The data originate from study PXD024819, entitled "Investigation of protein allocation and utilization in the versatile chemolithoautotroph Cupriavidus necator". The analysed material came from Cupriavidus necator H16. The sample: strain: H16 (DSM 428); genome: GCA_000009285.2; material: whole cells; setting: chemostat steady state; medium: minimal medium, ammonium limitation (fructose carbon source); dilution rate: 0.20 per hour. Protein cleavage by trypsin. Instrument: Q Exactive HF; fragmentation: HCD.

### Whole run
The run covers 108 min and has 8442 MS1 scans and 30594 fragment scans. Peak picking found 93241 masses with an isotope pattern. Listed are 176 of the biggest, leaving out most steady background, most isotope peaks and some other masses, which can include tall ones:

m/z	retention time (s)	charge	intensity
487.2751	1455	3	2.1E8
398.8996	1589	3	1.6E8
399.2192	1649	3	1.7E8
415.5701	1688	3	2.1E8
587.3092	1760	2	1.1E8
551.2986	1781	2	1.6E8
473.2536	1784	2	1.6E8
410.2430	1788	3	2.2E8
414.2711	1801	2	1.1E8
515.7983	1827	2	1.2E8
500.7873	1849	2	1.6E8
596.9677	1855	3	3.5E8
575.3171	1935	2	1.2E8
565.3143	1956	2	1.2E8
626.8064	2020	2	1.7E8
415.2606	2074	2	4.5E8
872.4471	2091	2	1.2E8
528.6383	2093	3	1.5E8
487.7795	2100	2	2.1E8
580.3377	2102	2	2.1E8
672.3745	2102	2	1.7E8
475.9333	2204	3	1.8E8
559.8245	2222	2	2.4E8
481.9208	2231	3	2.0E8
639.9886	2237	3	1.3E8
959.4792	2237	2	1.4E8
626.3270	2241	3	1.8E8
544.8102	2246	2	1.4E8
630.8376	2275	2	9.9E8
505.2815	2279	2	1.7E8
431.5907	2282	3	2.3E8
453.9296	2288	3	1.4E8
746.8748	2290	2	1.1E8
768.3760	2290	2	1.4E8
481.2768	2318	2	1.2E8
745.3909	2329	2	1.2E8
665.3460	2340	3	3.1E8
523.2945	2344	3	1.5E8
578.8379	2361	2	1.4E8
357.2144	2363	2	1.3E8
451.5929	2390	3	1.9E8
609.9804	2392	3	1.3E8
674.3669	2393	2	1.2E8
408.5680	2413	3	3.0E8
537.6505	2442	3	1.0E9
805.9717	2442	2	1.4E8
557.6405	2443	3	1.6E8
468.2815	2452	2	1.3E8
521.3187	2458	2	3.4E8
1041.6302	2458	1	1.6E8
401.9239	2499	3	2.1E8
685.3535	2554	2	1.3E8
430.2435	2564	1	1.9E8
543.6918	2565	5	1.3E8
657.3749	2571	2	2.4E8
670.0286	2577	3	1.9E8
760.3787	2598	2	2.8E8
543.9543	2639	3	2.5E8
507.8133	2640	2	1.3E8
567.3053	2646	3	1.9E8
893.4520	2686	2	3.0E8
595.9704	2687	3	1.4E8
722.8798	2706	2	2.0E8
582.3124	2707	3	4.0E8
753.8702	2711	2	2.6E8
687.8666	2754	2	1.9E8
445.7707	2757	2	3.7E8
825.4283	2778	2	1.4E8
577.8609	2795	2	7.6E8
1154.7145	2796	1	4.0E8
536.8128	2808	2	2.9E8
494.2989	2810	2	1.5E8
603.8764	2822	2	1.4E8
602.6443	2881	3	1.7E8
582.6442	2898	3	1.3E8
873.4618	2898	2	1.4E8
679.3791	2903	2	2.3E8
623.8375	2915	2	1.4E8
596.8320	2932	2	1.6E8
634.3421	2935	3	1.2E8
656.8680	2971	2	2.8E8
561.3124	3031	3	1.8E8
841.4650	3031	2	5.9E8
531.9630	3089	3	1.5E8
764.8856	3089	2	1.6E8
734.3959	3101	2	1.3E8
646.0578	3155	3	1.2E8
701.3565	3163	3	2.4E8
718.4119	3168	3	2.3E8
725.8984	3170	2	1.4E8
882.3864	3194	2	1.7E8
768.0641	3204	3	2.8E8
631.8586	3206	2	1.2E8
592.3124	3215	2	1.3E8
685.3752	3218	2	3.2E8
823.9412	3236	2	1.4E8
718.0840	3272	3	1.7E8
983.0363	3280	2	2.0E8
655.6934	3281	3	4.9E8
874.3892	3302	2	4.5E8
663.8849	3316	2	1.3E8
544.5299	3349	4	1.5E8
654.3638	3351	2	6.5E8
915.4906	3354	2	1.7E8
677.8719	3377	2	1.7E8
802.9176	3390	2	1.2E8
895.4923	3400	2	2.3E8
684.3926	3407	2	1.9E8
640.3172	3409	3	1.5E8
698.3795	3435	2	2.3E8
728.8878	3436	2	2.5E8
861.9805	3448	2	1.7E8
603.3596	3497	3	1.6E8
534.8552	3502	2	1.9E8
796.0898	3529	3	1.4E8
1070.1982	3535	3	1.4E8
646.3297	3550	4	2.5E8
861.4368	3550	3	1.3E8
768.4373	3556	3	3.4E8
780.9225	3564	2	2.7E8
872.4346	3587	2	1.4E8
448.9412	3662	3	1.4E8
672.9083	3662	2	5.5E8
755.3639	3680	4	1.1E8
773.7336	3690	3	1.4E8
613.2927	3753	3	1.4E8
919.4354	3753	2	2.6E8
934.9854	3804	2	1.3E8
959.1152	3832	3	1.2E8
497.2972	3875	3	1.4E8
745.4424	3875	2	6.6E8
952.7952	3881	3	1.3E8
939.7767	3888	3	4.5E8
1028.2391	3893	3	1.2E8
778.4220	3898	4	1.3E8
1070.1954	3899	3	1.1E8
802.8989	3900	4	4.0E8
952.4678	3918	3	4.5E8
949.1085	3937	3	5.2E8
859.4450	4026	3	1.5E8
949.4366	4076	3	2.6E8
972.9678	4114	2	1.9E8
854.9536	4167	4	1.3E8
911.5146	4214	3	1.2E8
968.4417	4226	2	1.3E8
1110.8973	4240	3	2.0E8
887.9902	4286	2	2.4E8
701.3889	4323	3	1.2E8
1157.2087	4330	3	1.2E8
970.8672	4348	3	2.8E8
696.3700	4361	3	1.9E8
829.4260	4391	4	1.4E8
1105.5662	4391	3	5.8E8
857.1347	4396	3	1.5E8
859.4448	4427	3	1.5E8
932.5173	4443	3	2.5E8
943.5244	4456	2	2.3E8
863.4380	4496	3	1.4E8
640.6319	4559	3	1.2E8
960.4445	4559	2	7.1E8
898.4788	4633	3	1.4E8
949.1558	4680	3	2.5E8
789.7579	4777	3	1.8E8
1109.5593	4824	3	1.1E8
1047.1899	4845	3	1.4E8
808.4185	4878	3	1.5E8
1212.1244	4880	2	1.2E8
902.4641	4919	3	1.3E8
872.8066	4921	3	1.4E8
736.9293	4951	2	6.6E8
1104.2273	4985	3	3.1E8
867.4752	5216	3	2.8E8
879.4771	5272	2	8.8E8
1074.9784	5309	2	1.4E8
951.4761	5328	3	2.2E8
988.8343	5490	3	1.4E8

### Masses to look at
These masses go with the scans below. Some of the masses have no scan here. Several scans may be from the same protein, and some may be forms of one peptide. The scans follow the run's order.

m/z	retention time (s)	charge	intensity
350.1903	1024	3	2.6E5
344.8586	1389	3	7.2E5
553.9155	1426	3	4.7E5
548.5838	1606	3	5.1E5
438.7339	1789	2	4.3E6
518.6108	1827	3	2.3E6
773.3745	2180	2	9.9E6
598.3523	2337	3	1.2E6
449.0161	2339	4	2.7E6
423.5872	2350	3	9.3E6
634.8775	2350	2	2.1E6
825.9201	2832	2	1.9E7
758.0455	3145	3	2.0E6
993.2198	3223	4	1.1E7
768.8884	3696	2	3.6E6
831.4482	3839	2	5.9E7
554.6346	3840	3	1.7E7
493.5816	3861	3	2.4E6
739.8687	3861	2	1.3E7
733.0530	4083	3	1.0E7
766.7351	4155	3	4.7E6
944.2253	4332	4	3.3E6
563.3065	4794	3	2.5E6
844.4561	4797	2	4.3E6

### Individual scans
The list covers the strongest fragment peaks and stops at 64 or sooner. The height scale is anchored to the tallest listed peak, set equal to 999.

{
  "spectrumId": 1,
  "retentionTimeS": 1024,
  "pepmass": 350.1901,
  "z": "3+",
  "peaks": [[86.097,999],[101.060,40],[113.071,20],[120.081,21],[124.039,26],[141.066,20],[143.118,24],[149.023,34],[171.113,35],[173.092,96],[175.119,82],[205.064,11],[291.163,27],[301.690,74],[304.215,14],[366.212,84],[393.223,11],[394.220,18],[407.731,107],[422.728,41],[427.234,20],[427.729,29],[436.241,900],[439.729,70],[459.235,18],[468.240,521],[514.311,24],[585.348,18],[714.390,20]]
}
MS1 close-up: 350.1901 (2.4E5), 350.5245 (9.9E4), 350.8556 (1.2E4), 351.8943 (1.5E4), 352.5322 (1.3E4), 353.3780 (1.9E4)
ID: IGM[Oxidation]EASLRR - 99%
Peaks accounted for: 86.097 is imm. L/I, 436.241 is y8-CH4SO^2, 468.240 is y8^2, 407.731 is y7-CH4SO^2, 366.212 is y6^2, 175.119 is y1, 301.690 is y5^2, 439.729 is y7^2, 171.113 is b2, 143.118 is a2, 514.311 is y4-NH3, 714.390 is y6-NH3, 585.348 is y5-NH3, 459.235 is y8-H2O^2, 205.064 is internal GM[Oxidation]

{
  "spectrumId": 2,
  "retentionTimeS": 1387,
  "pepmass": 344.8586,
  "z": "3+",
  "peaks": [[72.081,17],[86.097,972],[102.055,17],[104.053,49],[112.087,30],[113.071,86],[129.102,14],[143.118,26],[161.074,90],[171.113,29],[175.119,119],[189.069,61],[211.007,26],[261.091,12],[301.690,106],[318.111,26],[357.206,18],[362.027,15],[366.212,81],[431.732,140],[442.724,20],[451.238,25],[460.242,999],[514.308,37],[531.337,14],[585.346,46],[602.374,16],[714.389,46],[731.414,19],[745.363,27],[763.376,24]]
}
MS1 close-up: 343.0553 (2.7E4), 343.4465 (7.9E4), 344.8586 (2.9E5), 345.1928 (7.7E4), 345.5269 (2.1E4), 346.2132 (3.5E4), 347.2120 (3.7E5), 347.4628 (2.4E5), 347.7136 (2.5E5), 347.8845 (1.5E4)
Compared with scan 1, the neutral mass is about 15.99 Da lighter. The peaks in common include scan 1's b2, y1, y5^2 and y6^2. Moved by the same mass, divided by the ion's charge: that scan's y7^2 to 431.732, y8^2 to 460.242.
ID: IGMEASLRR - 99%
Peaks accounted for: 460.242 is y8^2, 86.097 is imm. L/I, 431.732 is y7^2, 175.119 is y1, 301.690 is y5^2, 161.074 is internal GM-CO, 366.212 is y6^2, 189.069 is internal GM, 104.053 is imm. M, 585.346 is y5-NH3, 714.389 is y6-NH3, 514.308 is y4-NH3, 112.087 is imm. R-NH3, 171.113 is b2, 318.111 is internal GME, 143.118 is a2, 451.238 is y8-H2O^2, 731.414 is y6, 357.206 is y6-H2O^2, 102.055 is imm. E, 602.374 is y5, 531.337 is y4, 261.091 is internal ME

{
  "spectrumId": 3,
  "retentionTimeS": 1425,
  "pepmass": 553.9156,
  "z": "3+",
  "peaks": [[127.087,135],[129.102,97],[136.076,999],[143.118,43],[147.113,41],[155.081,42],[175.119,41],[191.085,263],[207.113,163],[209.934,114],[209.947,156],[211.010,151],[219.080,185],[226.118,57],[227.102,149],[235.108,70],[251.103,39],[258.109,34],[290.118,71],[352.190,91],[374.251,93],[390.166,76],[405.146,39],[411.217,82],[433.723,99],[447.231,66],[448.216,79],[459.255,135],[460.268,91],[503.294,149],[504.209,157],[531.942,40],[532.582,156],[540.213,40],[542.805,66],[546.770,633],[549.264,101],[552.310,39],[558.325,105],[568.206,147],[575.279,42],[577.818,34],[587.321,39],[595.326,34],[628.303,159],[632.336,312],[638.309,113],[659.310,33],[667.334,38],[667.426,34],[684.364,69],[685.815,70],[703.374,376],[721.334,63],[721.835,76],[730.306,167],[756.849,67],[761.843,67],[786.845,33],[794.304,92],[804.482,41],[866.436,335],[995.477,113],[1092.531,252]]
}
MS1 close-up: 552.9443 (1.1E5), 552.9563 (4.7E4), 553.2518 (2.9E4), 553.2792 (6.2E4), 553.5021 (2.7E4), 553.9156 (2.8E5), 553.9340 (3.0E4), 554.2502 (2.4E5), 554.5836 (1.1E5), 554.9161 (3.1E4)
ID: M[Oxidation]AADYPEYAEEARK - 99%
Peaks accounted for: 136.076 is imm. Y, 546.770 is y9^2, 703.374 is y6, 866.436 is y7, 632.336 is y5, 191.085 is a2, 1092.531 is y9, 219.080 is b2, 730.306 is b7-CH4SO, 207.113 is internal YA-CO, 628.303 is y10^2, 504.209 is b5-CH4SO, 532.582 is precursor-CH4SO^3, 227.102 is internal PE, 503.294 is y4, 568.206 is b5, 995.477 is y8, 433.723 is y7^2, 129.102 is y1-H2O, 374.251 is y3, 794.304 is b7, 352.190 is y6^2, 390.166 is internal YPE, 721.835 is y12^2 13C, 290.118 is b3, 235.108 is internal YA, 685.815 is y11^2, 756.849 is y13^2, 721.334 is y12^2, 226.118 is b3-CH4SO, 155.081 is b2-CH4SO, 147.113 is y1, 540.213 is a5, 405.146 is b4, 258.109 is internal AAD

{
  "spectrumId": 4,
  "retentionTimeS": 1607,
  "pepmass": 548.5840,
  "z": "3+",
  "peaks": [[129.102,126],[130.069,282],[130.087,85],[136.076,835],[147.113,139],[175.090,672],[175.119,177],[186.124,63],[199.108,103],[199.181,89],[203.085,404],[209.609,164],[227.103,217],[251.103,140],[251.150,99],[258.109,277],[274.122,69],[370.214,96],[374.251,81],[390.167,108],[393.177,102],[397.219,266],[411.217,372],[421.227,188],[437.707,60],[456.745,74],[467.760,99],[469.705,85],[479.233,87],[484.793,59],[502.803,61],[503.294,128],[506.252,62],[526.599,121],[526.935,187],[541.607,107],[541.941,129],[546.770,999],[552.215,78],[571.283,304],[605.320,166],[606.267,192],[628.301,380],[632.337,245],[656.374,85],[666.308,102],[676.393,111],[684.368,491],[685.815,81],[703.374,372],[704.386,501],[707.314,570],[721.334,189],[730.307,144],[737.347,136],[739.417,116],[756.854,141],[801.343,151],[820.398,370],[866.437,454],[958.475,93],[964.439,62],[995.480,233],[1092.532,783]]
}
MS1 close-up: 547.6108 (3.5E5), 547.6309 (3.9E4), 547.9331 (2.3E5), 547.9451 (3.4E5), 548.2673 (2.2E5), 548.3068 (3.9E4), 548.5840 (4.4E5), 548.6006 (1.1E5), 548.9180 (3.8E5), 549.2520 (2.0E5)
Relative to scan 3, this peptide measures about 15.99 Da lighter. The peaks in common include scan 3's y7, y8, y9, y9^2, y10^2, y11^2, y12^2 and y13^2. Moved by the same mass: scan 3's b2 to 203.085, b3 to 274.122, b5 to 552.215.
ID: MAADYPEYAEEARK - 99%
Peaks accounted for: 546.770 is y9^2, 136.076 is imm. Y, 1092.532 is y9, 175.090 is a2, 866.437 is y7, 203.085 is b2, 628.301 is y10^2, 703.374 is y6, 258.109 is internal AAD, 632.337 is y5, 995.480 is y8, 227.103 is internal PE, 721.334 is y12^2, 756.854 is y13^2, 147.113 is y1, 503.294 is y4, 129.102 is y1-H2O, 390.167 is internal YPE, 199.108 is internal PE-CO, 130.087 is y1-NH3, 374.251 is y3, 685.815 is y11^2, 552.215 is b5, 274.122 is b3
Likely interfering peptide: RWYVVHAYSGM[Oxidation]EK, charge 3, m/z 547.93; its peaks: 506.252 is b3, 605.320 is b4, 704.386 is b5, 730.307 is y6, 801.343 is y7

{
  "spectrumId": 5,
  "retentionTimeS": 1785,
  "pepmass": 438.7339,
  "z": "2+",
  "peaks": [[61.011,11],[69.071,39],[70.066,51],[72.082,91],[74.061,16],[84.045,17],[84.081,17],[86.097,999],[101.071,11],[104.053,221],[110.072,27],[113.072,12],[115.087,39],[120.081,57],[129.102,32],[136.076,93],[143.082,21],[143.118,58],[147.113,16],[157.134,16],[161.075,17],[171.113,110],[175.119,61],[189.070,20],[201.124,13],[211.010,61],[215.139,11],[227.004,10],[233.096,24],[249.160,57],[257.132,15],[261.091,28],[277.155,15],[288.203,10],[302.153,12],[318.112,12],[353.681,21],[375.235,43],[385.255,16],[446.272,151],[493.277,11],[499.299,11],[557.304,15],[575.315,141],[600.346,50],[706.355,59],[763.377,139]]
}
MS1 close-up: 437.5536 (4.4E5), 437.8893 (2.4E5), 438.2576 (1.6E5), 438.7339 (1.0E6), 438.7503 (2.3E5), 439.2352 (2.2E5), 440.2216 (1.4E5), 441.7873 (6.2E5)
Against scan 2, the neutral mass is about 156.10 Da lighter. Shared peaks include that scan's b2 and y1. Moved by the same mass, divided by the ion's charge: scan 2's y4 to 375.235 (y3 here), y5 to 446.272 (y4 here), y6 to 575.315 (y5 here), y7^2 to 353.681 (y6^2 here).
ID: IGMEASLR - 99%
Peaks accounted for: 86.097 is imm. L/I, 104.053 is imm. M, 446.272 is y4, 575.315 is y5, 763.377 is y7, 171.113 is b2, 175.119 is y1, 706.355 is y6, 143.118 is a2, 375.235 is y3, 261.091 is internal ME, 233.096 is internal ME-CO, 353.681 is y6^2, 189.070 is internal GM, 161.075 is internal GM-CO, 84.045 is imm. E-H2O, 557.304 is y5-H2O, 201.124 is internal SL, 318.112 is internal GME, 302.153 is b3, 288.203 is y2

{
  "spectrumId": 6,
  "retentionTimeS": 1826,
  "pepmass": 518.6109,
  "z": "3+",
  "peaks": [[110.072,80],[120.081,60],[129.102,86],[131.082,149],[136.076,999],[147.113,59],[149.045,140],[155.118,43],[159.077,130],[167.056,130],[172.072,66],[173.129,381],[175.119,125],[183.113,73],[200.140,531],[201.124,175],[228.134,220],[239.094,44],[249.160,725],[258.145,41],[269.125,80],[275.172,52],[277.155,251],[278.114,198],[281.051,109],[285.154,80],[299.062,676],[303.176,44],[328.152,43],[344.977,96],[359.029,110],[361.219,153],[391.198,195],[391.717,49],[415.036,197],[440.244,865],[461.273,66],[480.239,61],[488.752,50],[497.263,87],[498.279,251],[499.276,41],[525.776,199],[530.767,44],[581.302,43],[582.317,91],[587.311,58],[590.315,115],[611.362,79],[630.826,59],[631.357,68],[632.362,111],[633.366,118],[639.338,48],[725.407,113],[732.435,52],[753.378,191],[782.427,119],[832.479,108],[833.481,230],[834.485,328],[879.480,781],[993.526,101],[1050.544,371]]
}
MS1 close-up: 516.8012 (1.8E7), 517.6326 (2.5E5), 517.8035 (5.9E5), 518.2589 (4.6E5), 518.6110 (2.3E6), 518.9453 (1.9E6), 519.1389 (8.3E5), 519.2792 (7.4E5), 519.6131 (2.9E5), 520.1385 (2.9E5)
ID: IYNIGNPGNIHSVR - 99%
Peaks accounted for: 136.076 is imm. Y, 440.244 is y8^2, 879.480 is y8, 249.160 is a2, 200.140 is internal NI-CO, 1050.544 is y10, 277.155 is b2, 498.279 is y4, 228.134 is internal NI, 525.776 is y10^2, 278.114 is internal YN, 391.198 is b3, 361.219 is y3, 175.119 is y1, 782.427 is y7, 725.407 is y6, 993.526 is y9, 582.317 is y11^2, 497.263 is y9^2, 110.072 is imm. H, 285.154 is internal NIG, 269.125 is internal GNP, 611.362 is y5, 172.072 is internal GN, 630.826 is y12-NH3^2, 488.752 is y9-NH3^2, 391.717 is y7^2, 639.338 is y12^2

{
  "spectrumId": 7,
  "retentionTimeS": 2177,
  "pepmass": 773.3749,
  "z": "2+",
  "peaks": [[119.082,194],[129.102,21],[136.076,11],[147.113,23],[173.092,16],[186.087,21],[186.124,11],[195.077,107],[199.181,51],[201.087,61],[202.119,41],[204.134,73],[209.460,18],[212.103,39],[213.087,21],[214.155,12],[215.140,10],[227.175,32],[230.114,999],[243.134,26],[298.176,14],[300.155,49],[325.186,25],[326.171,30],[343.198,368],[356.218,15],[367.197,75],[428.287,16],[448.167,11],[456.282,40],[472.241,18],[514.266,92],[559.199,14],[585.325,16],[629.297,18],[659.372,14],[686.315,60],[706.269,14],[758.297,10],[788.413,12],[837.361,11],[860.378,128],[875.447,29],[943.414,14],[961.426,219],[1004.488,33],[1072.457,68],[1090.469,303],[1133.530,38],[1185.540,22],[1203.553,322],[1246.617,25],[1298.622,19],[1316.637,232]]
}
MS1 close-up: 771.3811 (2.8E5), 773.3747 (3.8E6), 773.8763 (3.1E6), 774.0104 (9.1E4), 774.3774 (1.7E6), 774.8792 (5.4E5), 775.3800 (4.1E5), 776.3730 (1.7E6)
ID: TQIIETSSGDFYGK - 99%
Peaks accounted for: 230.114 is b2, 343.198 is b3, 1203.553 is y11, 1090.469 is y10, 1316.637 is y12, 961.426 is y9, 860.378 is y8, 514.266 is y4, 367.197 is y3, 204.134 is y2, 1072.457 is y10-H2O, 686.315 is y6, 199.181 is internal II-CO, 202.119 is a2, 456.282 is b4, 212.103 is b2-H2O, 227.175 is internal II, 326.171 is b3-NH3, 243.134 is internal IE, 325.186 is b3-H2O, 147.113 is y1, 1185.540 is y11-H2O, 129.102 is y1-H2O, 213.087 is b2-NH3, 1298.622 is y12-H2O, 629.297 is y5, 428.287 is a4, 585.325 is b5, 356.218 is internal IIE, 943.414 is y9-H2O, 186.124 is y2-H2O, 136.076 is imm. Y, 215.140 is internal IE-CO

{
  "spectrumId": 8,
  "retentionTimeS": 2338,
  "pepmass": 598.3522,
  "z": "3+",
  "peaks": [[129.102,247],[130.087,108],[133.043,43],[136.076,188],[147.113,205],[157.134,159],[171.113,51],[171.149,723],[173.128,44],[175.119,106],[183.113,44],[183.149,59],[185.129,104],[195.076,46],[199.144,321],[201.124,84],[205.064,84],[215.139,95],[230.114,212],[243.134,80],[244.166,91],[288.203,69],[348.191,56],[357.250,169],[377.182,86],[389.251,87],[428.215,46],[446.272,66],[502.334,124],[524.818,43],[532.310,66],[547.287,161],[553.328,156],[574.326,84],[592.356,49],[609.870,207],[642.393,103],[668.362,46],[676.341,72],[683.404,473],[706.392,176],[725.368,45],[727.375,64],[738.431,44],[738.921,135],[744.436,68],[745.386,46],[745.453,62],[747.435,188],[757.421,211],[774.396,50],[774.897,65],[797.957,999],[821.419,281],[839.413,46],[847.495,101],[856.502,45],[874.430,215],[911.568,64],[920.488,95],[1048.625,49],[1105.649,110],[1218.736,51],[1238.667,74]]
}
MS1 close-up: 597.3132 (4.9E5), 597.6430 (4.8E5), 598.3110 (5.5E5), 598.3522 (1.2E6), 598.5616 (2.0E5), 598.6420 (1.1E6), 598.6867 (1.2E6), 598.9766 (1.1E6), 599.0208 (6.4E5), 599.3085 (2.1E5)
ID: VVTQFLGHIVRGEPIK - 99%
Peaks accounted for: 797.957 is y14^2, 171.149 is a2, 683.404 is y12^2, 199.144 is b2, 129.102 is y1-H2O, 230.114 is internal TQ, 609.870 is y11^2, 147.113 is y1, 747.435 is y13^2, 357.250 is y3, 553.328 is y10^2, 738.921 is y13-NH3^2, 1105.649 is y10, 130.087 is y1-NH3, 847.495 is y15^2, 377.182 is internal TQF, 201.124 is internal VT, 532.310 is y14^3, 911.568 is y8, 171.113 is internal LG, 1218.736 is y11, 1048.625 is y9, 738.431 is y13-H2O^2, 173.128 is internal VT-CO, 183.113 is internal VT-H2O, 524.818 is y9^2
Likely interfering peptide: FKGDVPTEVDGM[Oxidation]LTLR, charge 3, m/z 598.64; its peaks: 175.119 is y1, 288.203 is y2, 389.251 is y3, 502.334 is y4, 547.287 is b5, 706.392 is y6, 745.386 is b7, 821.419 is y7, 874.430 is b8, 920.488 is y8

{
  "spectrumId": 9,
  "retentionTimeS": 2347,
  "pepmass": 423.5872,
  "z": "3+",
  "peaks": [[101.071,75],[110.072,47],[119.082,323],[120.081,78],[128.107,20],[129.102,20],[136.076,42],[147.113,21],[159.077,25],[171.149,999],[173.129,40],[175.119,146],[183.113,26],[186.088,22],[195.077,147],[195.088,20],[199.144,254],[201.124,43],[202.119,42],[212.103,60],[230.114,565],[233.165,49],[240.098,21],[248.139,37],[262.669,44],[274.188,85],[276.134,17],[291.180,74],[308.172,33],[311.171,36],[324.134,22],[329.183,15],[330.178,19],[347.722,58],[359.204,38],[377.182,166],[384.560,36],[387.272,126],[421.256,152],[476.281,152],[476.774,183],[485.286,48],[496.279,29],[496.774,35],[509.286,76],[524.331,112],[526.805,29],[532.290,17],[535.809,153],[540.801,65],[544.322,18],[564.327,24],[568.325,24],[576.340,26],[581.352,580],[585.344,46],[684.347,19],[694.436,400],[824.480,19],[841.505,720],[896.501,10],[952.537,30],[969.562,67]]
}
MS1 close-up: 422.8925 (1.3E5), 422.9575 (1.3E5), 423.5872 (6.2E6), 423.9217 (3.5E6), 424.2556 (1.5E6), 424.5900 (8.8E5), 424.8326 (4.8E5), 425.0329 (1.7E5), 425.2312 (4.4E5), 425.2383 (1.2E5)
Against scan 8, this peptide measures about 524.30 Da lighter. Shared peaks include that scan's b2. Shifted by that mass, divided by the ion's charge: that scan's y8 to 387.272 (y3 here), y9 to 524.331 (y4 here), y9^2 to 262.669 (y4^2 here), y10 to 581.352 (y5 here), y10^2 to 291.180 (y5^2 here).
ID: VVTQFLGHIVR - 99%
Peaks accounted for: 171.149 is a2, 841.505 is y7, 581.352 is y5, 230.114 is internal TQ, 694.436 is y6, 199.144 is b2, 476.774 is y8-NH3^2, 377.182 is internal TQF, 535.809 is y9^2, 421.256 is y7^2, 175.119 is y1, 387.272 is y3, 524.331 is y4, 274.188 is y2, 120.081 is imm. F, 101.071 is imm. Q, 291.180 is y5^2, 969.562 is y8, 212.103 is internal TQ-H2O, 347.722 is y6^2, 485.286 is y8^2, 110.072 is imm. H, 585.344 is y10^2, 262.669 is y4^2, 201.124 is internal VT, 202.119 is internal TQ-CO, 173.129 is internal VT-CO, 248.139 is internal QF-CO, 311.171 is internal VTQ-H2O, 308.172 is internal LGH, 952.537 is y8-NH3, 526.805 is y9-H2O^2, 576.340 is y10-H2O^2, 183.113 is internal VT-H2O, 564.327 is y5-NH3, 195.088 is internal GH, 824.480 is y7-NH3, 276.134 is internal QF, 329.183 is internal VTQ

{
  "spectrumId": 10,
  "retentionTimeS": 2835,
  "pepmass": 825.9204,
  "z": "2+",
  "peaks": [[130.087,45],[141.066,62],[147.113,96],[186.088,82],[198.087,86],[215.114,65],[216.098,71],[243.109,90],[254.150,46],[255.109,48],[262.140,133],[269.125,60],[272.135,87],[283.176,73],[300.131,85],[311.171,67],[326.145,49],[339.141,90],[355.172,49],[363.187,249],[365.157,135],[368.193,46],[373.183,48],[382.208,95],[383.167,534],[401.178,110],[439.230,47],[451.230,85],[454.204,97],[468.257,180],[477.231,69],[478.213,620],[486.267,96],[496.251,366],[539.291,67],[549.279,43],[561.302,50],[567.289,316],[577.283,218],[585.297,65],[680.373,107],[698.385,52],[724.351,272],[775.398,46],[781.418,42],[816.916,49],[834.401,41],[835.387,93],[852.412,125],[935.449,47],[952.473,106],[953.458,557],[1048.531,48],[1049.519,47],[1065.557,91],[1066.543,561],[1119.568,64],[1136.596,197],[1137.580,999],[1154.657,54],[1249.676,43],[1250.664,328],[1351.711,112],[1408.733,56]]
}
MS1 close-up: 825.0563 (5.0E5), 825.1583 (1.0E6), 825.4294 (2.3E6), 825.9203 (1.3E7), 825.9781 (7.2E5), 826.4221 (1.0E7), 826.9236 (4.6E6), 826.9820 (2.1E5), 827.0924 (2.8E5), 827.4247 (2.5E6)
ID: no reliable match
A peptide near this m/z would explain some peaks: GGAGGTIALTQFVNTDK, charge 2, m/z 825.43; its peaks: 147.113 is y1, 186.088 is b3, 243.109 is b4, 262.140 is y2, 300.131 is b5, 363.187 is y3, 401.178 is b6, 477.231 is y4, 585.297 is b8, 698.385 is b9, 952.473 is y8, 1065.557 is y9, 1136.596 is y10, 1249.676 is y11

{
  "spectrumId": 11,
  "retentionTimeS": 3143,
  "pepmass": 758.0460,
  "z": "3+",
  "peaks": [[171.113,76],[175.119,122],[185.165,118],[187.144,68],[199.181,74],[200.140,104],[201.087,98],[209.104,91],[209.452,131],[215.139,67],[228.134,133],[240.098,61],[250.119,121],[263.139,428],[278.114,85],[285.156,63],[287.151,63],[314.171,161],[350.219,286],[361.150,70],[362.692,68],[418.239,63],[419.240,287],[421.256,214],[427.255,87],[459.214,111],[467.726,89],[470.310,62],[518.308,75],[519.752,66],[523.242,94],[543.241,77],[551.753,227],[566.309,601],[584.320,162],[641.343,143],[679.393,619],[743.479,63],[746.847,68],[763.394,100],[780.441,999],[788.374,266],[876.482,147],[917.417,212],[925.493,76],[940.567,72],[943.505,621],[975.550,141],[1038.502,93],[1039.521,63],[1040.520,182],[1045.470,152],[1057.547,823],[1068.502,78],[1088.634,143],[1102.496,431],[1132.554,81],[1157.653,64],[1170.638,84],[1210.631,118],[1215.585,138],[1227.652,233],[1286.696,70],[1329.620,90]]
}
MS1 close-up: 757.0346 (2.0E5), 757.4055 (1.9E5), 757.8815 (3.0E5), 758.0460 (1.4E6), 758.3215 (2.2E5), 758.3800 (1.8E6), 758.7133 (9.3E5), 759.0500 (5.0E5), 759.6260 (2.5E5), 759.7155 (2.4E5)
ID: VIHAYGM[Oxidation]EQGLNYTLFRPF - 99%
Peaks accounted for: 780.441 is y6, 1057.547 is y8, 943.505 is y7, 679.393 is y5, 566.309 is y4, 1102.496 is b10, 263.139 is y2, 419.240 is y3, 350.219 is b3, 788.374 is b7, 1227.652 is y10, 551.753 is b10^2, 421.256 is b4, 917.417 is b8, 1040.520 is y8-NH3, 584.320 is b5, 1045.470 is b9, 641.343 is b6, 1215.585 is b11, 228.134 is internal LN, 250.119 is internal NY-CO, 185.165 is a2, 1210.631 is y10-NH3, 459.214 is b8^2, 200.140 is internal LN-CO, 523.242 is b9^2, 1038.502 is b10-CH4SO, 209.104 is internal HA, 1329.620 is b12, 278.114 is internal NY, 1170.638 is y9, 543.241 is b10-NH3^2, 171.113 is internal GL, 925.493 is y7-H2O, 518.308 is internal TLFR, 187.144 is internal TL-CO, 746.847 is b13^2, 215.139 is internal TL, 285.156 is internal GLN

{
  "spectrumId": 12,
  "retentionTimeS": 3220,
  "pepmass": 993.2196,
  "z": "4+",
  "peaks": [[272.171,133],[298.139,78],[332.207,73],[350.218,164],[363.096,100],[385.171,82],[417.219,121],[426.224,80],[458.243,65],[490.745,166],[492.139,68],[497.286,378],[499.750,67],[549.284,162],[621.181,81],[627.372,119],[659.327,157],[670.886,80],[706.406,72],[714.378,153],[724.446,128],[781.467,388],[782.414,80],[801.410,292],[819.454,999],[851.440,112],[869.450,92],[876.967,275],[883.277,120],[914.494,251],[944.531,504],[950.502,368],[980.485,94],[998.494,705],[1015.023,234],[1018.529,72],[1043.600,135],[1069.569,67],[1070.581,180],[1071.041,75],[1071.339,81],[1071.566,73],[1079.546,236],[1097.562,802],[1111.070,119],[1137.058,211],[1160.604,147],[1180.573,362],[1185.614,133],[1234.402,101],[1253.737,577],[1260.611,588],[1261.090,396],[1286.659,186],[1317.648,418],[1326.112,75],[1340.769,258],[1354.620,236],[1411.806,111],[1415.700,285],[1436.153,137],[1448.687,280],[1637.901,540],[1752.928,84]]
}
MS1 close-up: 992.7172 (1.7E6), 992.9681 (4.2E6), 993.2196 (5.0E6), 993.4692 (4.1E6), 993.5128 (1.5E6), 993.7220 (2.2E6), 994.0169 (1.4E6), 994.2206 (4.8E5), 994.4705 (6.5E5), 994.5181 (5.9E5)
ID: HLVFPSTSEVYGMC[Carbamidomethyl]SDEEFDPEASPLVYGPINKPR via the M+2 peak - 99%
Peaks accounted for: 819.454 is y15^2, 1097.562 is b10, 998.494 is b9, 1253.737 is y11, 1637.901 is y15, 944.531 is y8, 1317.648 is b12, 781.467 is y7, 497.286 is b4, 950.502 is y17^2, 1180.573 is y21^2, 1448.687 is b13, 876.967 is y16^2, 1340.769 is y12, 1354.620 is y24^2, 1079.546 is y19^2, 1015.023 is y18^2, 1137.058 is y20^2, 1070.581 is a10 13C, 490.745 is b9-H2O^2, 350.218 is b3, 549.284 is b10^2, 659.327 is b12^2, 1436.153 is y25^2, 1043.600 is y9, 272.171 is y2, 724.446 is y6, 627.372 is y11^2, 851.440 is b8-H2O, 1411.806 is y13, 363.096 is internal C[Carbamidomethyl]SD, 980.485 is b9-H2O, 869.450 is b8, 1752.928 is y16, 385.171 is internal PEAS, 670.886 is y12^2, 426.224 is b8-H2O^2, 782.414 is b7, 298.139 is internal PEA, 1326.112 is y23^2, 332.207 is b3-H2O, 706.406 is y13^2, 492.139 is internal C[Carbamidomethyl]SDE, 1069.569 is a10, 499.750 is b9^2

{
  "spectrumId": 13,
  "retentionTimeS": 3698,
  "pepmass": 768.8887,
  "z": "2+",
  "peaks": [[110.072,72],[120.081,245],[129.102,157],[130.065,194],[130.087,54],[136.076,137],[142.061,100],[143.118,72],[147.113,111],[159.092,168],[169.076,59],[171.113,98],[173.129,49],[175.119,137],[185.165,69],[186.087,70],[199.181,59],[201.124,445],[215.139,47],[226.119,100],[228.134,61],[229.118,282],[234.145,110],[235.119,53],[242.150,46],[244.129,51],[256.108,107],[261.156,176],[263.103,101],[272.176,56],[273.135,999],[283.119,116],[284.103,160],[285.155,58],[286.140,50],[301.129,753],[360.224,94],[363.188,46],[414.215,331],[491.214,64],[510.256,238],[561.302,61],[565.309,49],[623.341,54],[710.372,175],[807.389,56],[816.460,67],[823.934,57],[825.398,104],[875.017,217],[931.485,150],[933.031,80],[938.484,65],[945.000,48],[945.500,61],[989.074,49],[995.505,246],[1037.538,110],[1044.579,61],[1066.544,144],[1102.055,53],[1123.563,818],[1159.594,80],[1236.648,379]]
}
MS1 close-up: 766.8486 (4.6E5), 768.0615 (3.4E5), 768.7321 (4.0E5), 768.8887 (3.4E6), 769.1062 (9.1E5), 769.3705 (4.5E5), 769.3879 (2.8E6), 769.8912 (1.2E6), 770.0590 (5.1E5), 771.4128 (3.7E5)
ID: NWIGAGLDSIFESK - 99%
Peaks accounted for: 273.135 is a2, 1123.563 is y11, 301.129 is b2, 201.124 is internal SI, 1236.648 is y12, 414.215 is b3, 229.118 is internal LD, 995.505 is y9, 120.081 is imm. F, 510.256 is y4, 710.372 is y6, 159.092 is imm. W, 284.103 is b2-NH3, 129.102 is y1-H2O, 1066.544 is y10, 283.119 is b2-H2O, 147.113 is y1, 234.145 is y2, 825.398 is y7, 171.113 is internal IG, 143.118 is internal IG-CO, 186.087 is internal GAG, 938.484 is y8, 807.389 is y7-H2O, 623.341 is y5, 130.087 is y1-NH3, 286.140 is internal GLD, 173.129 is internal SI-CO, 242.150 is internal IGA, 363.188 is y3

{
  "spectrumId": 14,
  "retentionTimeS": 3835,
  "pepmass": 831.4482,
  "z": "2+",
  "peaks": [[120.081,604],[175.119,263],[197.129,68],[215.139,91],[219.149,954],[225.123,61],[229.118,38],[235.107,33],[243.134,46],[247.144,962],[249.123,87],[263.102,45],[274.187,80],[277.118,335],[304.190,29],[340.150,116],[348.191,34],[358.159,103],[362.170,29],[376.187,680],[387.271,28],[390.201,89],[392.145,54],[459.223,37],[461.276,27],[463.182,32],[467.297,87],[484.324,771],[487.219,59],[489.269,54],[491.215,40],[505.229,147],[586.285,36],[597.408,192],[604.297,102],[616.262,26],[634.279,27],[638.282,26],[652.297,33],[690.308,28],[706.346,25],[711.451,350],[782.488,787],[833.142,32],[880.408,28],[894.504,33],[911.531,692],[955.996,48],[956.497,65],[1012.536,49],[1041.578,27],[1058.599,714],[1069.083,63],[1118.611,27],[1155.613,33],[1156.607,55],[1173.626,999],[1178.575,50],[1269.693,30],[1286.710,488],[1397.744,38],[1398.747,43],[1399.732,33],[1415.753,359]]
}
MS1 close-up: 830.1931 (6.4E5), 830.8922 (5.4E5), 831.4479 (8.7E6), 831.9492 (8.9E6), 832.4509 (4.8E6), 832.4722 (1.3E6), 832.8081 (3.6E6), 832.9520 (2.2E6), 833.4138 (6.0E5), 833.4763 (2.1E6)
ID: VFELDFEANLPIVR - 99%
Peaks accounted for: 1173.626 is y10, 247.144 is b2, 219.149 is a2, 782.488 is y7, 484.324 is y4, 1058.599 is y9, 911.531 is y8, 376.187 is b3, 120.081 is imm. F, 1286.710 is y11, 1415.753 is y12, 711.451 is y6, 277.118 is internal FE, 175.119 is y1, 597.408 is y5, 505.229 is internal FELD, 340.150 is internal ELD-H2O, 358.159 is internal ELD, 604.297 is b5, 215.139 is internal EL-CO, 390.201 is internal FEL, 249.123 is internal FE-CO, 467.297 is y4-NH3, 274.187 is y2, 225.123 is internal EL-H2O, 1156.607 is y10-NH3, 489.269 is b4, 392.145 is internal DFE, 1178.575 is b10, 243.134 is internal EL, 263.102 is internal DF, 1398.747 is y12-H2O 13C, 229.118 is internal LD, 1397.744 is y12-H2O, 586.285 is b5-H2O, 348.191 is a3, 894.504 is y8-NH3, 235.107 is internal DF-CO, 1155.613 is y10-H2O, 463.182 is internal DFEA, 1269.693 is y11-NH3, 387.271 is y3, 880.408 is b7, 461.276 is a4, 1041.578 is y9-NH3

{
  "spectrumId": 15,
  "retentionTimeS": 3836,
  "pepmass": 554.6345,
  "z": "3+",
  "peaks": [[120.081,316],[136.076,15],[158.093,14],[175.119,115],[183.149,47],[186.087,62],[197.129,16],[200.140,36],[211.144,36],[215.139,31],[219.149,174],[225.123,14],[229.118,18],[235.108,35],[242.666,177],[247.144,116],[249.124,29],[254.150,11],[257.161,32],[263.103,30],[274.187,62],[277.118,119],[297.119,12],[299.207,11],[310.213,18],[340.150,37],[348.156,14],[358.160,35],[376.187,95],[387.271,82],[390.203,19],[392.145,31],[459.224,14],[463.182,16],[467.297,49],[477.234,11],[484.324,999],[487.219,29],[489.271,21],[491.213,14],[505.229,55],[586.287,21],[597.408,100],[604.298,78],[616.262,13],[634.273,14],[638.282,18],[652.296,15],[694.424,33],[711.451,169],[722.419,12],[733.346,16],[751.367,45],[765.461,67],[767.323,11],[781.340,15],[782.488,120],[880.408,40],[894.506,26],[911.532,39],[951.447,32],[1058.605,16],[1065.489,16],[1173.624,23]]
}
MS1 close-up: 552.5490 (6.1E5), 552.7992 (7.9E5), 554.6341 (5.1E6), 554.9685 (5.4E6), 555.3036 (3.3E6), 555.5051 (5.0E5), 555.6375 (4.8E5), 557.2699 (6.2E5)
The same neutral mass as scan 14, at another charge and at about the same time. The peaks in common include that scan's y3, y4, y5, y6, y7, y8, y9 and y10.
ID: VFELDFEANLPIVR - 99%
Peaks accounted for: 484.324 is y4, 120.081 is imm. F, 242.666 is y4^2, 219.149 is a2, 711.451 is y6, 782.488 is y7, 277.118 is internal FE, 247.144 is b2, 175.119 is y1, 597.408 is y5, 376.187 is b3, 387.271 is y3, 604.298 is b5, 765.461 is y7-NH3, 274.187 is y2, 186.087 is internal AN, 505.229 is internal FELD, 467.297 is y4-NH3, 183.149 is internal LP-CO, 751.367 is b6, 880.408 is b7, 911.532 is y8, 340.150 is internal ELD-H2O, 211.144 is internal LP, 358.160 is internal ELD, 235.108 is internal DF-CO, 694.424 is y6-NH3, 257.161 is y2-NH3, 951.447 is b8, 392.145 is internal DFE, 263.103 is internal DF, 249.124 is internal FE-CO, 894.506 is y8-NH3, 1173.624 is y10, 586.287 is b5-H2O, 489.271 is b4, 390.203 is internal FEL, 310.213 is internal PIV, 229.118 is internal LD, 463.182 is internal DFEA, 1058.605 is y9, 1065.489 is b9, 348.156 is internal FEA, 158.093 is y1-NH3, 299.207 is y5^2

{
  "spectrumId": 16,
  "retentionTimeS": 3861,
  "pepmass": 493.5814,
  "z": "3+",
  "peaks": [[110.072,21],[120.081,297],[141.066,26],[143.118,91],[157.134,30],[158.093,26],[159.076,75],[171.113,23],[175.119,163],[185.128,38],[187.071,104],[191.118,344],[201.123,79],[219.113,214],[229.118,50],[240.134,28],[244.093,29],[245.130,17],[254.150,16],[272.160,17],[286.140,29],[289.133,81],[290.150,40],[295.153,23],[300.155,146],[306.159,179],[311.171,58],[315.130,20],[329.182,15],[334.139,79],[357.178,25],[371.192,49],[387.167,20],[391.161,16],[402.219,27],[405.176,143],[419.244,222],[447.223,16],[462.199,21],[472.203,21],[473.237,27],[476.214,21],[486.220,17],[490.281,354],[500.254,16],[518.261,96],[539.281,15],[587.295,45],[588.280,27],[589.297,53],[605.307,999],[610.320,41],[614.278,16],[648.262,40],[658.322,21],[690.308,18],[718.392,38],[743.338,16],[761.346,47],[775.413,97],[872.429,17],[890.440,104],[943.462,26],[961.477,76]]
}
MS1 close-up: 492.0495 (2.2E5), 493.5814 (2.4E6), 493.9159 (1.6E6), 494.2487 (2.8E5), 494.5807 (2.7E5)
ID: AFADIADGIDALMR - 99%
Peaks accounted for: 605.307 is y5, 490.281 is y4, 191.118 is a2, 120.081 is imm. F, 419.244 is y3, 219.113 is b2, 306.159 is y2, 175.119 is y1, 300.155 is internal ADI, 405.176 is b4, 187.071 is internal AD, 890.440 is y8, 775.413 is y7, 518.261 is b5, 143.118 is internal GI-CO, 289.133 is y2-NH3, 201.123 is internal DI-CO, 334.139 is internal FAD, 961.477 is y9, 159.076 is internal AD-CO, 589.297 is b6, 229.118 is internal DI, 371.192 is internal ADIA, 761.346 is b8, 587.295 is y5-H2O, 290.150 is b3, 718.392 is y6, 185.128 is internal IA, 157.134 is internal IA-CO, 244.093 is internal ADG, 286.140 is internal DGI, 402.219 is y3-NH3, 588.280 is y5-NH3, 158.093 is y1-NH3, 943.462 is y9-H2O, 357.178 is internal IADG, 171.113 is internal GI, 387.167 is b4-H2O, 245.130 is internal LM, 872.429 is y8-H2O, 447.223 is internal FADI, 500.254 is b5-H2O, 743.338 is b8-H2O

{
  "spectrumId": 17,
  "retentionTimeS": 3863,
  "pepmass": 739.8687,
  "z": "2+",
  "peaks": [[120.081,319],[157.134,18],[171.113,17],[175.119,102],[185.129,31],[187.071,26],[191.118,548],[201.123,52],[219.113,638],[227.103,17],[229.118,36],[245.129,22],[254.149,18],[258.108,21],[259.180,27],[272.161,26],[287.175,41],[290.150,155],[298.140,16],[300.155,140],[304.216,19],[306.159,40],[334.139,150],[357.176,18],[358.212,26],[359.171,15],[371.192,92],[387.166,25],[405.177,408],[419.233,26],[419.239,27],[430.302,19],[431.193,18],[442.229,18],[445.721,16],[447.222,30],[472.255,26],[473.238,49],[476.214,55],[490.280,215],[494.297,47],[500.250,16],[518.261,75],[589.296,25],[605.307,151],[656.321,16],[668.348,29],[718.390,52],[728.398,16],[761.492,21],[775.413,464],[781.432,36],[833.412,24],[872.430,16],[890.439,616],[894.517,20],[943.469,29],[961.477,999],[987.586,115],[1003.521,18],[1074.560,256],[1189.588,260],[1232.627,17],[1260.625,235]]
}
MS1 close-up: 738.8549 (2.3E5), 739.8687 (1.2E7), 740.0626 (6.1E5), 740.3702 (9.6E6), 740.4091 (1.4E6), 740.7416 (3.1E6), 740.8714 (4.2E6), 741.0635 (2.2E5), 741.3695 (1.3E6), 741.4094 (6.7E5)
The same neutral mass as scan 16, in a different charge state and at about the same time. Shared peaks include that scan's y2, y3, y4, y5, y6, y7, y8 and y9.
ID: AFADIADGIDALMR - 99%
Peaks accounted for: 961.477 is y9, 219.113 is b2, 890.439 is y8, 191.118 is a2, 775.413 is y7, 405.177 is b4, 120.081 is imm. F, 1189.588 is y11, 1074.560 is y10, 1260.625 is y12, 490.280 is y4, 290.150 is b3, 605.307 is y5, 334.139 is internal FAD, 300.155 is internal ADI, 175.119 is y1, 371.192 is internal ADIA, 518.261 is b5, 718.390 is y6, 201.123 is internal DI-CO, 306.159 is y2, 229.118 is internal DI, 185.129 is internal IA, 447.222 is internal FADI, 943.469 is y9-H2O, 419.239 is y3, 187.071 is internal AD, 589.296 is b6, 387.166 is b4-H2O, 431.193 is internal DALM, 157.134 is internal IA-CO, 357.176 is internal IADG, 171.113 is internal GI, 500.250 is b5-H2O, 872.430 is y8-H2O, 445.721 is y8^2
Likely interfering peptide: FRESIAEGLASAPEAFIGLLK, charge 3, m/z 740.41; its peaks: 430.302 is y4, 761.492 is y7, 833.412 is b7, 987.586 is y9, 1003.521 is b9, 1232.627 is b12

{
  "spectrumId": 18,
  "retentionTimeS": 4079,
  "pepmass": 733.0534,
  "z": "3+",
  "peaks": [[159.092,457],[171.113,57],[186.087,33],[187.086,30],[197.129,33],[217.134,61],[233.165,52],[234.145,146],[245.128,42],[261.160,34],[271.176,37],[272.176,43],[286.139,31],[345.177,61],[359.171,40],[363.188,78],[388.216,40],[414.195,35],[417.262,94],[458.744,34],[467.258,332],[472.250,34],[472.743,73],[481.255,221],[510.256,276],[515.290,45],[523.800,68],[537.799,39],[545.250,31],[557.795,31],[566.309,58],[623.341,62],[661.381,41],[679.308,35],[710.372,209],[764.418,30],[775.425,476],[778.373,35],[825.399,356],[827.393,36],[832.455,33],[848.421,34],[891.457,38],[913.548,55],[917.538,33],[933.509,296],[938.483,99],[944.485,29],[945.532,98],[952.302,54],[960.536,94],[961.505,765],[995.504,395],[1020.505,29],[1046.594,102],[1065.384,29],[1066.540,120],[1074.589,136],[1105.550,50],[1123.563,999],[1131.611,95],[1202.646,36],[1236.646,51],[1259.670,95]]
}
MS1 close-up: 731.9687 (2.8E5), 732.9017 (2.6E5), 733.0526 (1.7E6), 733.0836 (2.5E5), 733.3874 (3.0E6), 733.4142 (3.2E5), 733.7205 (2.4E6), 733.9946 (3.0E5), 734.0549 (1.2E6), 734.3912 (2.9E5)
Relative to scan 13, the neutral mass is about 660.38 Da heavier. Recurring here: scan 13's y5, y6, y7, y8, y9, y10, y11 and y12. Moved by the same mass: that scan's b2 to 961.505 (b7 here), b3 to 1074.589 (b8 here).
ID: LFRPFNWIGAGLDSIFESK - 99%
Peaks accounted for: 1123.563 is y11, 961.505 is b7, 775.425 is b6, 159.092 is imm. W, 995.504 is y9, 825.399 is y7, 933.509 is a7, 510.256 is y4, 481.255 is b7^2, 710.372 is y6, 234.145 is y2, 1074.589 is b8, 1066.540 is y10, 1046.594 is a8, 938.483 is y8, 1131.611 is b9, 1259.670 is b11, 417.262 is b3, 363.188 is y3, 472.743 is b7-NH3^2, 623.341 is y5, 345.177 is y3-H2O, 217.134 is internal PF-CO, 566.309 is b9^2, 171.113 is internal IG, 233.165 is a2, 1236.646 is y12, 1105.550 is y11-H2O, 245.128 is internal PF, 661.381 is b5, 388.216 is b6^2, 359.171 is internal PFN, 537.799 is b8^2, 1202.646 is b10, 261.160 is b2, 472.250 is b7-H2O^2, 186.087 is internal GAG, 545.250 is internal PFNW, 557.795 is b9-NH3^2, 286.139 is internal GLD, 944.485 is b7-NH3

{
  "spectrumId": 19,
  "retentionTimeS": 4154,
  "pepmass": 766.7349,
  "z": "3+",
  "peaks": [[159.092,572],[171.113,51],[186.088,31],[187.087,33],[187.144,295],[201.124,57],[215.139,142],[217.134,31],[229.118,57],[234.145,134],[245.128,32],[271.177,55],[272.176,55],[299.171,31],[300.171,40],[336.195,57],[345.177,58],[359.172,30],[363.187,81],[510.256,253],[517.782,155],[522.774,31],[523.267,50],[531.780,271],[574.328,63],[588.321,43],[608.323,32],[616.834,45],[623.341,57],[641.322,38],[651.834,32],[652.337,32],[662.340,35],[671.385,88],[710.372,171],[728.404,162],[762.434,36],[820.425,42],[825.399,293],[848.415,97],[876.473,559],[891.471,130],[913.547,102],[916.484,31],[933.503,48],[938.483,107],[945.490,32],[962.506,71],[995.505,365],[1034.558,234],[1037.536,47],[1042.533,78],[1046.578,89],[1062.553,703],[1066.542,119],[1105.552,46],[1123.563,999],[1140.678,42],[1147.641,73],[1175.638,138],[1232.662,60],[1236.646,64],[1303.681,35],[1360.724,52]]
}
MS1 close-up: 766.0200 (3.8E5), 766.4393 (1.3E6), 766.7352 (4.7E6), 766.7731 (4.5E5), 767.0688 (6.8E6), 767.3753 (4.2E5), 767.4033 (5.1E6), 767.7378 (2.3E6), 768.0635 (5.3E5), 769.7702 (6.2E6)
Against scan 18, this peptide measures about 101.04 Da heavier. Shared peaks include scan 18's y5, y6, y7, y8, y9, y10, y11 and y12. Moved by the same mass, divided by the ion's charge: that scan's b5 to 762.434 (b6 here), b6 to 876.473 (b7 here), b7 to 1062.553 (b8 here), b7^2 to 531.780 (b8^2 here), b8 to 1175.638 (b9 here).
ID: TLFRPFNWIGAGLDSIFESK - 99%
Peaks accounted for: 1123.563 is y11, 1062.553 is b8, 159.092 is imm. W, 876.473 is b7, 995.505 is y9, 187.144 is a2, 825.399 is y7, 531.780 is b8^2, 510.256 is y4, 1034.558 is a8, 710.372 is y6, 728.404 is b13-H2O^2, 215.139 is b2, 1175.638 is b9, 234.145 is y2, 1066.542 is y10, 938.483 is y8, 363.187 is y3, 1042.533 is y18^2, 1147.641 is a9, 1236.646 is y12, 1232.662 is b10, 345.177 is y3-H2O, 201.124 is internal SI, 229.118 is internal LD, 623.341 is y5, 272.176 is internal WI-CO, 1360.724 is b12, 171.113 is internal IG, 523.267 is b8-NH3^2, 1105.552 is y11-H2O, 616.834 is b10^2, 588.321 is b9^2, 300.171 is internal WI, 762.434 is b6, 245.128 is internal PF, 608.323 is b10-NH3^2, 522.774 is b8-H2O^2, 217.134 is internal PF-CO, 186.088 is internal GAG, 299.171 is internal IGAG, 359.172 is internal PFN

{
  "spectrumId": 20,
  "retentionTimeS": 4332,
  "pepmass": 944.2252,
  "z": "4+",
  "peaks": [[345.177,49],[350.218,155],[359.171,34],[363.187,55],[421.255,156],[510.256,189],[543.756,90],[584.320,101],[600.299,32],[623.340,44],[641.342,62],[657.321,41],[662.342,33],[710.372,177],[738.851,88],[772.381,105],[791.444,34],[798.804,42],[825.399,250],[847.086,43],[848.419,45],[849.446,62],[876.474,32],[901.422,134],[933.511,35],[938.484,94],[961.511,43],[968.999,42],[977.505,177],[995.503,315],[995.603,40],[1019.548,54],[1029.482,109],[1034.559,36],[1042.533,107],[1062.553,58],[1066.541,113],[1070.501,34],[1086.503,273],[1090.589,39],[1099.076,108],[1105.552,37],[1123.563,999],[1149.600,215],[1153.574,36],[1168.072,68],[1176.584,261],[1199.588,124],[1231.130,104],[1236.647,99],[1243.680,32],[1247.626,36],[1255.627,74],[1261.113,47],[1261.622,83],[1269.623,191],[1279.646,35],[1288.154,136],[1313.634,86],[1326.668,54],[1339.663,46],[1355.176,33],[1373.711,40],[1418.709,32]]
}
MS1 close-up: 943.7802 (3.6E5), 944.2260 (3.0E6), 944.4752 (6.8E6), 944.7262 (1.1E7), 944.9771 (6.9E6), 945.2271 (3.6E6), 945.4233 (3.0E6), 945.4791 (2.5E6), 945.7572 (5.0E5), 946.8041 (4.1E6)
Against scan 19, this peptide measures about 1475.69 Da heavier. Recurring here: scan 19's y6, y7, y8, y9, y10, y11, y12 and y18^2. Moved by the same mass, divided by the ion's charge: scan 19's b8^2 to 1269.623 (b21^2 here).
ID: VIHAYGMEQGLNYTLFRPFNWIGAGLDSIFESK - 99%
Peaks accounted for: 1123.563 is y11, 995.503 is y9, 1086.503 is b10, 1176.584 is b20^2, 825.399 is y7, 1149.600 is y20^2, 1269.623 is b21^2, 510.256 is y4, 710.372 is y6, 421.255 is b4, 350.218 is b3, 1288.154 is y22^2, 901.422 is b8, 1199.588 is b11, 1066.541 is y10, 1029.482 is b9, 1099.076 is y19^2, 1042.533 is y18^2, 772.381 is b7, 1231.130 is y21^2, 584.320 is b5, 1236.647 is y12, 938.484 is y8, 543.756 is b10^2, 738.851 is b13^2, 1313.634 is b12, 1261.622 is b21-NH3^2 13C, 1168.072 is b20-NH3^2, 641.342 is b6, 363.187 is y3, 345.177 is y3-H2O, 1261.113 is b21-NH3^2, 623.340 is y5, 968.999 is y17^2, 657.321 is b12^2, 1105.552 is y11-H2O, 1279.646 is y22-NH3^2, 359.171 is internal PFN, 1418.709 is b25^2, 600.299 is b11^2

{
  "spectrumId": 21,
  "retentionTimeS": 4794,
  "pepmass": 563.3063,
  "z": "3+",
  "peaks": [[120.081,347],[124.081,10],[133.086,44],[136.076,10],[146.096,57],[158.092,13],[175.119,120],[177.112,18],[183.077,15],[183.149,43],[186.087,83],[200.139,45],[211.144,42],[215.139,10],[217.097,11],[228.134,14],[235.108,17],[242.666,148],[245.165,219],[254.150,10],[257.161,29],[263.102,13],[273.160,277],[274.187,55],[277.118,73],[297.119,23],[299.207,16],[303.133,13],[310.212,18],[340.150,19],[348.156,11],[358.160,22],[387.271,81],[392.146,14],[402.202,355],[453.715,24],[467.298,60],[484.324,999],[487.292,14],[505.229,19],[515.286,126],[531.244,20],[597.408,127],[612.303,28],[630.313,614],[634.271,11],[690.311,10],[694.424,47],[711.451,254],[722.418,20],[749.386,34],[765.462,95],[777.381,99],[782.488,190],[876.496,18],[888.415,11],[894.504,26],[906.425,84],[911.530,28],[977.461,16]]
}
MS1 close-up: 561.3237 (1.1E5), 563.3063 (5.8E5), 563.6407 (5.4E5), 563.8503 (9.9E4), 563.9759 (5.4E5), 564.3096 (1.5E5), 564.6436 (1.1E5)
Relative to scan 14, this peptide measures about 26.02 Da heavier. Shared peaks include that scan's y1, y2, y3, y4, y5, y6, y7 and y8. Moved by the same mass: that scan's b2 to 273.160, b3 to 402.202, b4 to 515.286, b5 to 630.313, b7 to 906.425.
ID: [Delta:H(2)C(2)]-VFELDFEANLPIVR - 90%
Peaks accounted for: 484.324 is y4, 630.313 is b5, 402.202 is b3, 120.081 is imm. F, 273.160 is b2, 711.451 is y6, 245.165 is a2, 782.488 is y7, 242.666 is y4^2, 597.408 is y5, 515.286 is b4, 175.119 is y1, 777.381 is b6, 765.462 is y7-NH3, 906.425 is b7, 186.087 is internal AN, 387.271 is y3, 277.118 is internal FE, 467.298 is y4-NH3, 274.187 is y2, 694.424 is y6-NH3, 200.139 is internal NL-CO, 183.149 is internal LP-CO, 211.144 is internal LP, 749.386 is a6, 257.161 is y2-NH3, 612.303 is b5-H2O, 911.530 is y8, 894.504 is y8-NH3, 358.160 is internal ELD, 340.150 is internal ELD-H2O, 505.229 is internal FELD, 310.212 is internal PIV, 235.108 is internal DF-CO, 977.461 is b8, 299.207 is y5^2, 392.146 is internal DFE, 487.292 is a4, 228.134 is internal NL, 158.092 is y1-NH3, 263.102 is internal DF, 888.415 is b7-H2O, 348.156 is internal FEA

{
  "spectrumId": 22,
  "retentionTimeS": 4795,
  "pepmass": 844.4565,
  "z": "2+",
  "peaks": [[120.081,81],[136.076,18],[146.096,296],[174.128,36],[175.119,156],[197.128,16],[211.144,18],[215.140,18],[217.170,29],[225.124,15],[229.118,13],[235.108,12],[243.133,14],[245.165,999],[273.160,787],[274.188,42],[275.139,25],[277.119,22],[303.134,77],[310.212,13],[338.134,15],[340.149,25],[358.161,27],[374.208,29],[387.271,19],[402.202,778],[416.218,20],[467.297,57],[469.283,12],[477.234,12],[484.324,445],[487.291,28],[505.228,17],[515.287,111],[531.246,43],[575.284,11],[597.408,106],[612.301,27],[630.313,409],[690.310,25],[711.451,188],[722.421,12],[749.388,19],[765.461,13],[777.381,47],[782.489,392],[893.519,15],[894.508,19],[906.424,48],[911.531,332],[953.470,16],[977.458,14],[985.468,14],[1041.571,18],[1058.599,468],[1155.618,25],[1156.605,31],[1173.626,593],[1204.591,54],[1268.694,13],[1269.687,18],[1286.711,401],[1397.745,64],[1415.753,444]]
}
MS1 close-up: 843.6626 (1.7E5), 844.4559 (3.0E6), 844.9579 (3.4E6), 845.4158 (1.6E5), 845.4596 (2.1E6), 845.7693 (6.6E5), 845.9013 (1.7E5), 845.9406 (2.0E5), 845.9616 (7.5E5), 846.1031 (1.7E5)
Same neutral mass as scan 21, in a different charge state and at about the same time. Shared peaks include scan 21's y1, y2, y3, y4, y5, y6, y7 and y8.
ID: [Delta:H(2)C(2)]-VFELDFEANLPIVR - 90%
Peaks accounted for: 245.165 is a2, 273.160 is b2, 402.202 is b3, 1173.626 is y10, 1058.599 is y9, 484.324 is y4, 1415.753 is y12, 630.313 is b5, 1286.711 is y11, 782.489 is y7, 911.531 is y8, 711.451 is y6, 175.119 is y1, 515.287 is b4, 597.408 is y5, 120.081 is imm. F, 1397.745 is y12-H2O, 467.297 is y4-NH3, 1204.591 is b10, 906.424 is b7, 777.381 is b6, 274.188 is y2, 1156.605 is y10-NH3, 374.208 is a3, 487.291 is a4, 358.161 is internal ELD, 612.301 is b5-H2O, 1155.618 is y10-H2O, 340.149 is internal ELD-H2O, 277.119 is internal FE, 749.388 is a6, 894.508 is y8-NH3, 387.271 is y3, 1041.571 is y9-NH3, 211.144 is internal LP, 1269.687 is y11-NH3, 215.140 is internal EL-CO, 505.228 is internal FELD, 225.124 is internal EL-H2O, 893.519 is y8-H2O, 977.458 is b8, 243.133 is internal EL, 310.212 is internal PIV, 1268.694 is y11-H2O, 765.461 is y7-NH3, 229.118 is internal LD

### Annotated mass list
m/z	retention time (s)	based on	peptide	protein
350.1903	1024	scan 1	IGM[Oxidation]EASLRR	Bifunctional UDP-4-keto-pentose/UDP-xylose synthase (Q0KBR1)
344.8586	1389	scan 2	IGMEASLRR	Bifunctional UDP-4-keto-pentose/UDP-xylose synthase (Q0KBR1)
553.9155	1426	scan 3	M[Oxidation]AADYPEYAEEARK	Bifunctional UDP-4-keto-pentose/UDP-xylose synthase (Q0KBR1)
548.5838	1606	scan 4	MAADYPEYAEEARK	Bifunctional UDP-4-keto-pentose/UDP-xylose synthase (Q0KBR1)
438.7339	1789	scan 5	IGMEASLR	Bifunctional UDP-4-keto-pentose/UDP-xylose synthase (Q0KBR1)
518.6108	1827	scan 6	IYNIGNPGNIHSVR	Bifunctional UDP-4-keto-pentose/UDP-xylose synthase (Q0KBR1)
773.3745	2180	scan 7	TQIIETSSGDFYGK	Bifunctional UDP-4-keto-pentose/UDP-xylose synthase (Q0KBR1)
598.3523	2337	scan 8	VVTQFLGHIVRGEPIK	Bifunctional UDP-4-keto-pentose/UDP-xylose synthase (Q0KBR1)
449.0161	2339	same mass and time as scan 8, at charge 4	VVTQFLGHIVRGEPIK	Bifunctional UDP-4-keto-pentose/UDP-xylose synthase (Q0KBR1)
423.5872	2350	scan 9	VVTQFLGHIVR	Bifunctional UDP-4-keto-pentose/UDP-xylose synthase (Q0KBR1)
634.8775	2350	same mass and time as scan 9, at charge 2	VVTQFLGHIVR	Bifunctional UDP-4-keto-pentose/UDP-xylose synthase (Q0KBR1)
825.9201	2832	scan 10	unknown	-
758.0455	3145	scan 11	VIHAYGM[Oxidation]EQGLNYTLFRPF	Bifunctional UDP-4-keto-pentose/UDP-xylose synthase (Q0KBR1)
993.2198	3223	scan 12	HLVFPSTSEVYGMC[Carbamidomethyl]SDEEFDPEASPLVYGPINKPR via the M+2 peak	Bifunctional UDP-4-keto-pentose/UDP-xylose synthase (Q0KBR1)
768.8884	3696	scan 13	NWIGAGLDSIFESK	Bifunctional UDP-4-keto-pentose/UDP-xylose synthase (Q0KBR1)
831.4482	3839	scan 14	VFELDFEANLPIVR	Bifunctional UDP-4-keto-pentose/UDP-xylose synthase (Q0KBR1)
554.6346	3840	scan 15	VFELDFEANLPIVR	Bifunctional UDP-4-keto-pentose/UDP-xylose synthase (Q0KBR1)
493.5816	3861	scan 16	AFADIADGIDALMR	Bifunctional UDP-4-keto-pentose/UDP-xylose synthase (Q0KBR1)
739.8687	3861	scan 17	AFADIADGIDALMR	Bifunctional UDP-4-keto-pentose/UDP-xylose synthase (Q0KBR1)
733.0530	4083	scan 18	LFRPFNWIGAGLDSIFESK	Bifunctional UDP-4-keto-pentose/UDP-xylose synthase (Q0KBR1)
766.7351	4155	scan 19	TLFRPFNWIGAGLDSIFESK	Bifunctional UDP-4-keto-pentose/UDP-xylose synthase (Q0KBR1)
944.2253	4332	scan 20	VIHAYGMEQGLNYTLFRPFNWIGAGLDSIFESK	Bifunctional UDP-4-keto-pentose/UDP-xylose synthase (Q0KBR1)
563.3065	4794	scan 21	[Delta:H(2)C(2)]-VFELDFEANLPIVR	Bifunctional UDP-4-keto-pentose/UDP-xylose synthase (Q0KBR1)
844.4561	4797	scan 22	[Delta:H(2)C(2)]-VFELDFEANLPIVR	Bifunctional UDP-4-keto-pentose/UDP-xylose synthase (Q0KBR1)

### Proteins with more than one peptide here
- Scans 1, 2, 3, 4, 5, 6, 7, 8, 9, 11, 12, 13, 14, 15, 16, 17, 18, 19, 20, 21 and 22: 15 peptides of Bifunctional UDP-4-keto-pentose/UDP-xylose synthase (H16_A1425, Q0KBR1). These scans cover residues 93-106, 114-148, 161-193, 199-214, 224-237, 250-263, 272-299 and 324-332 of its 351 residues.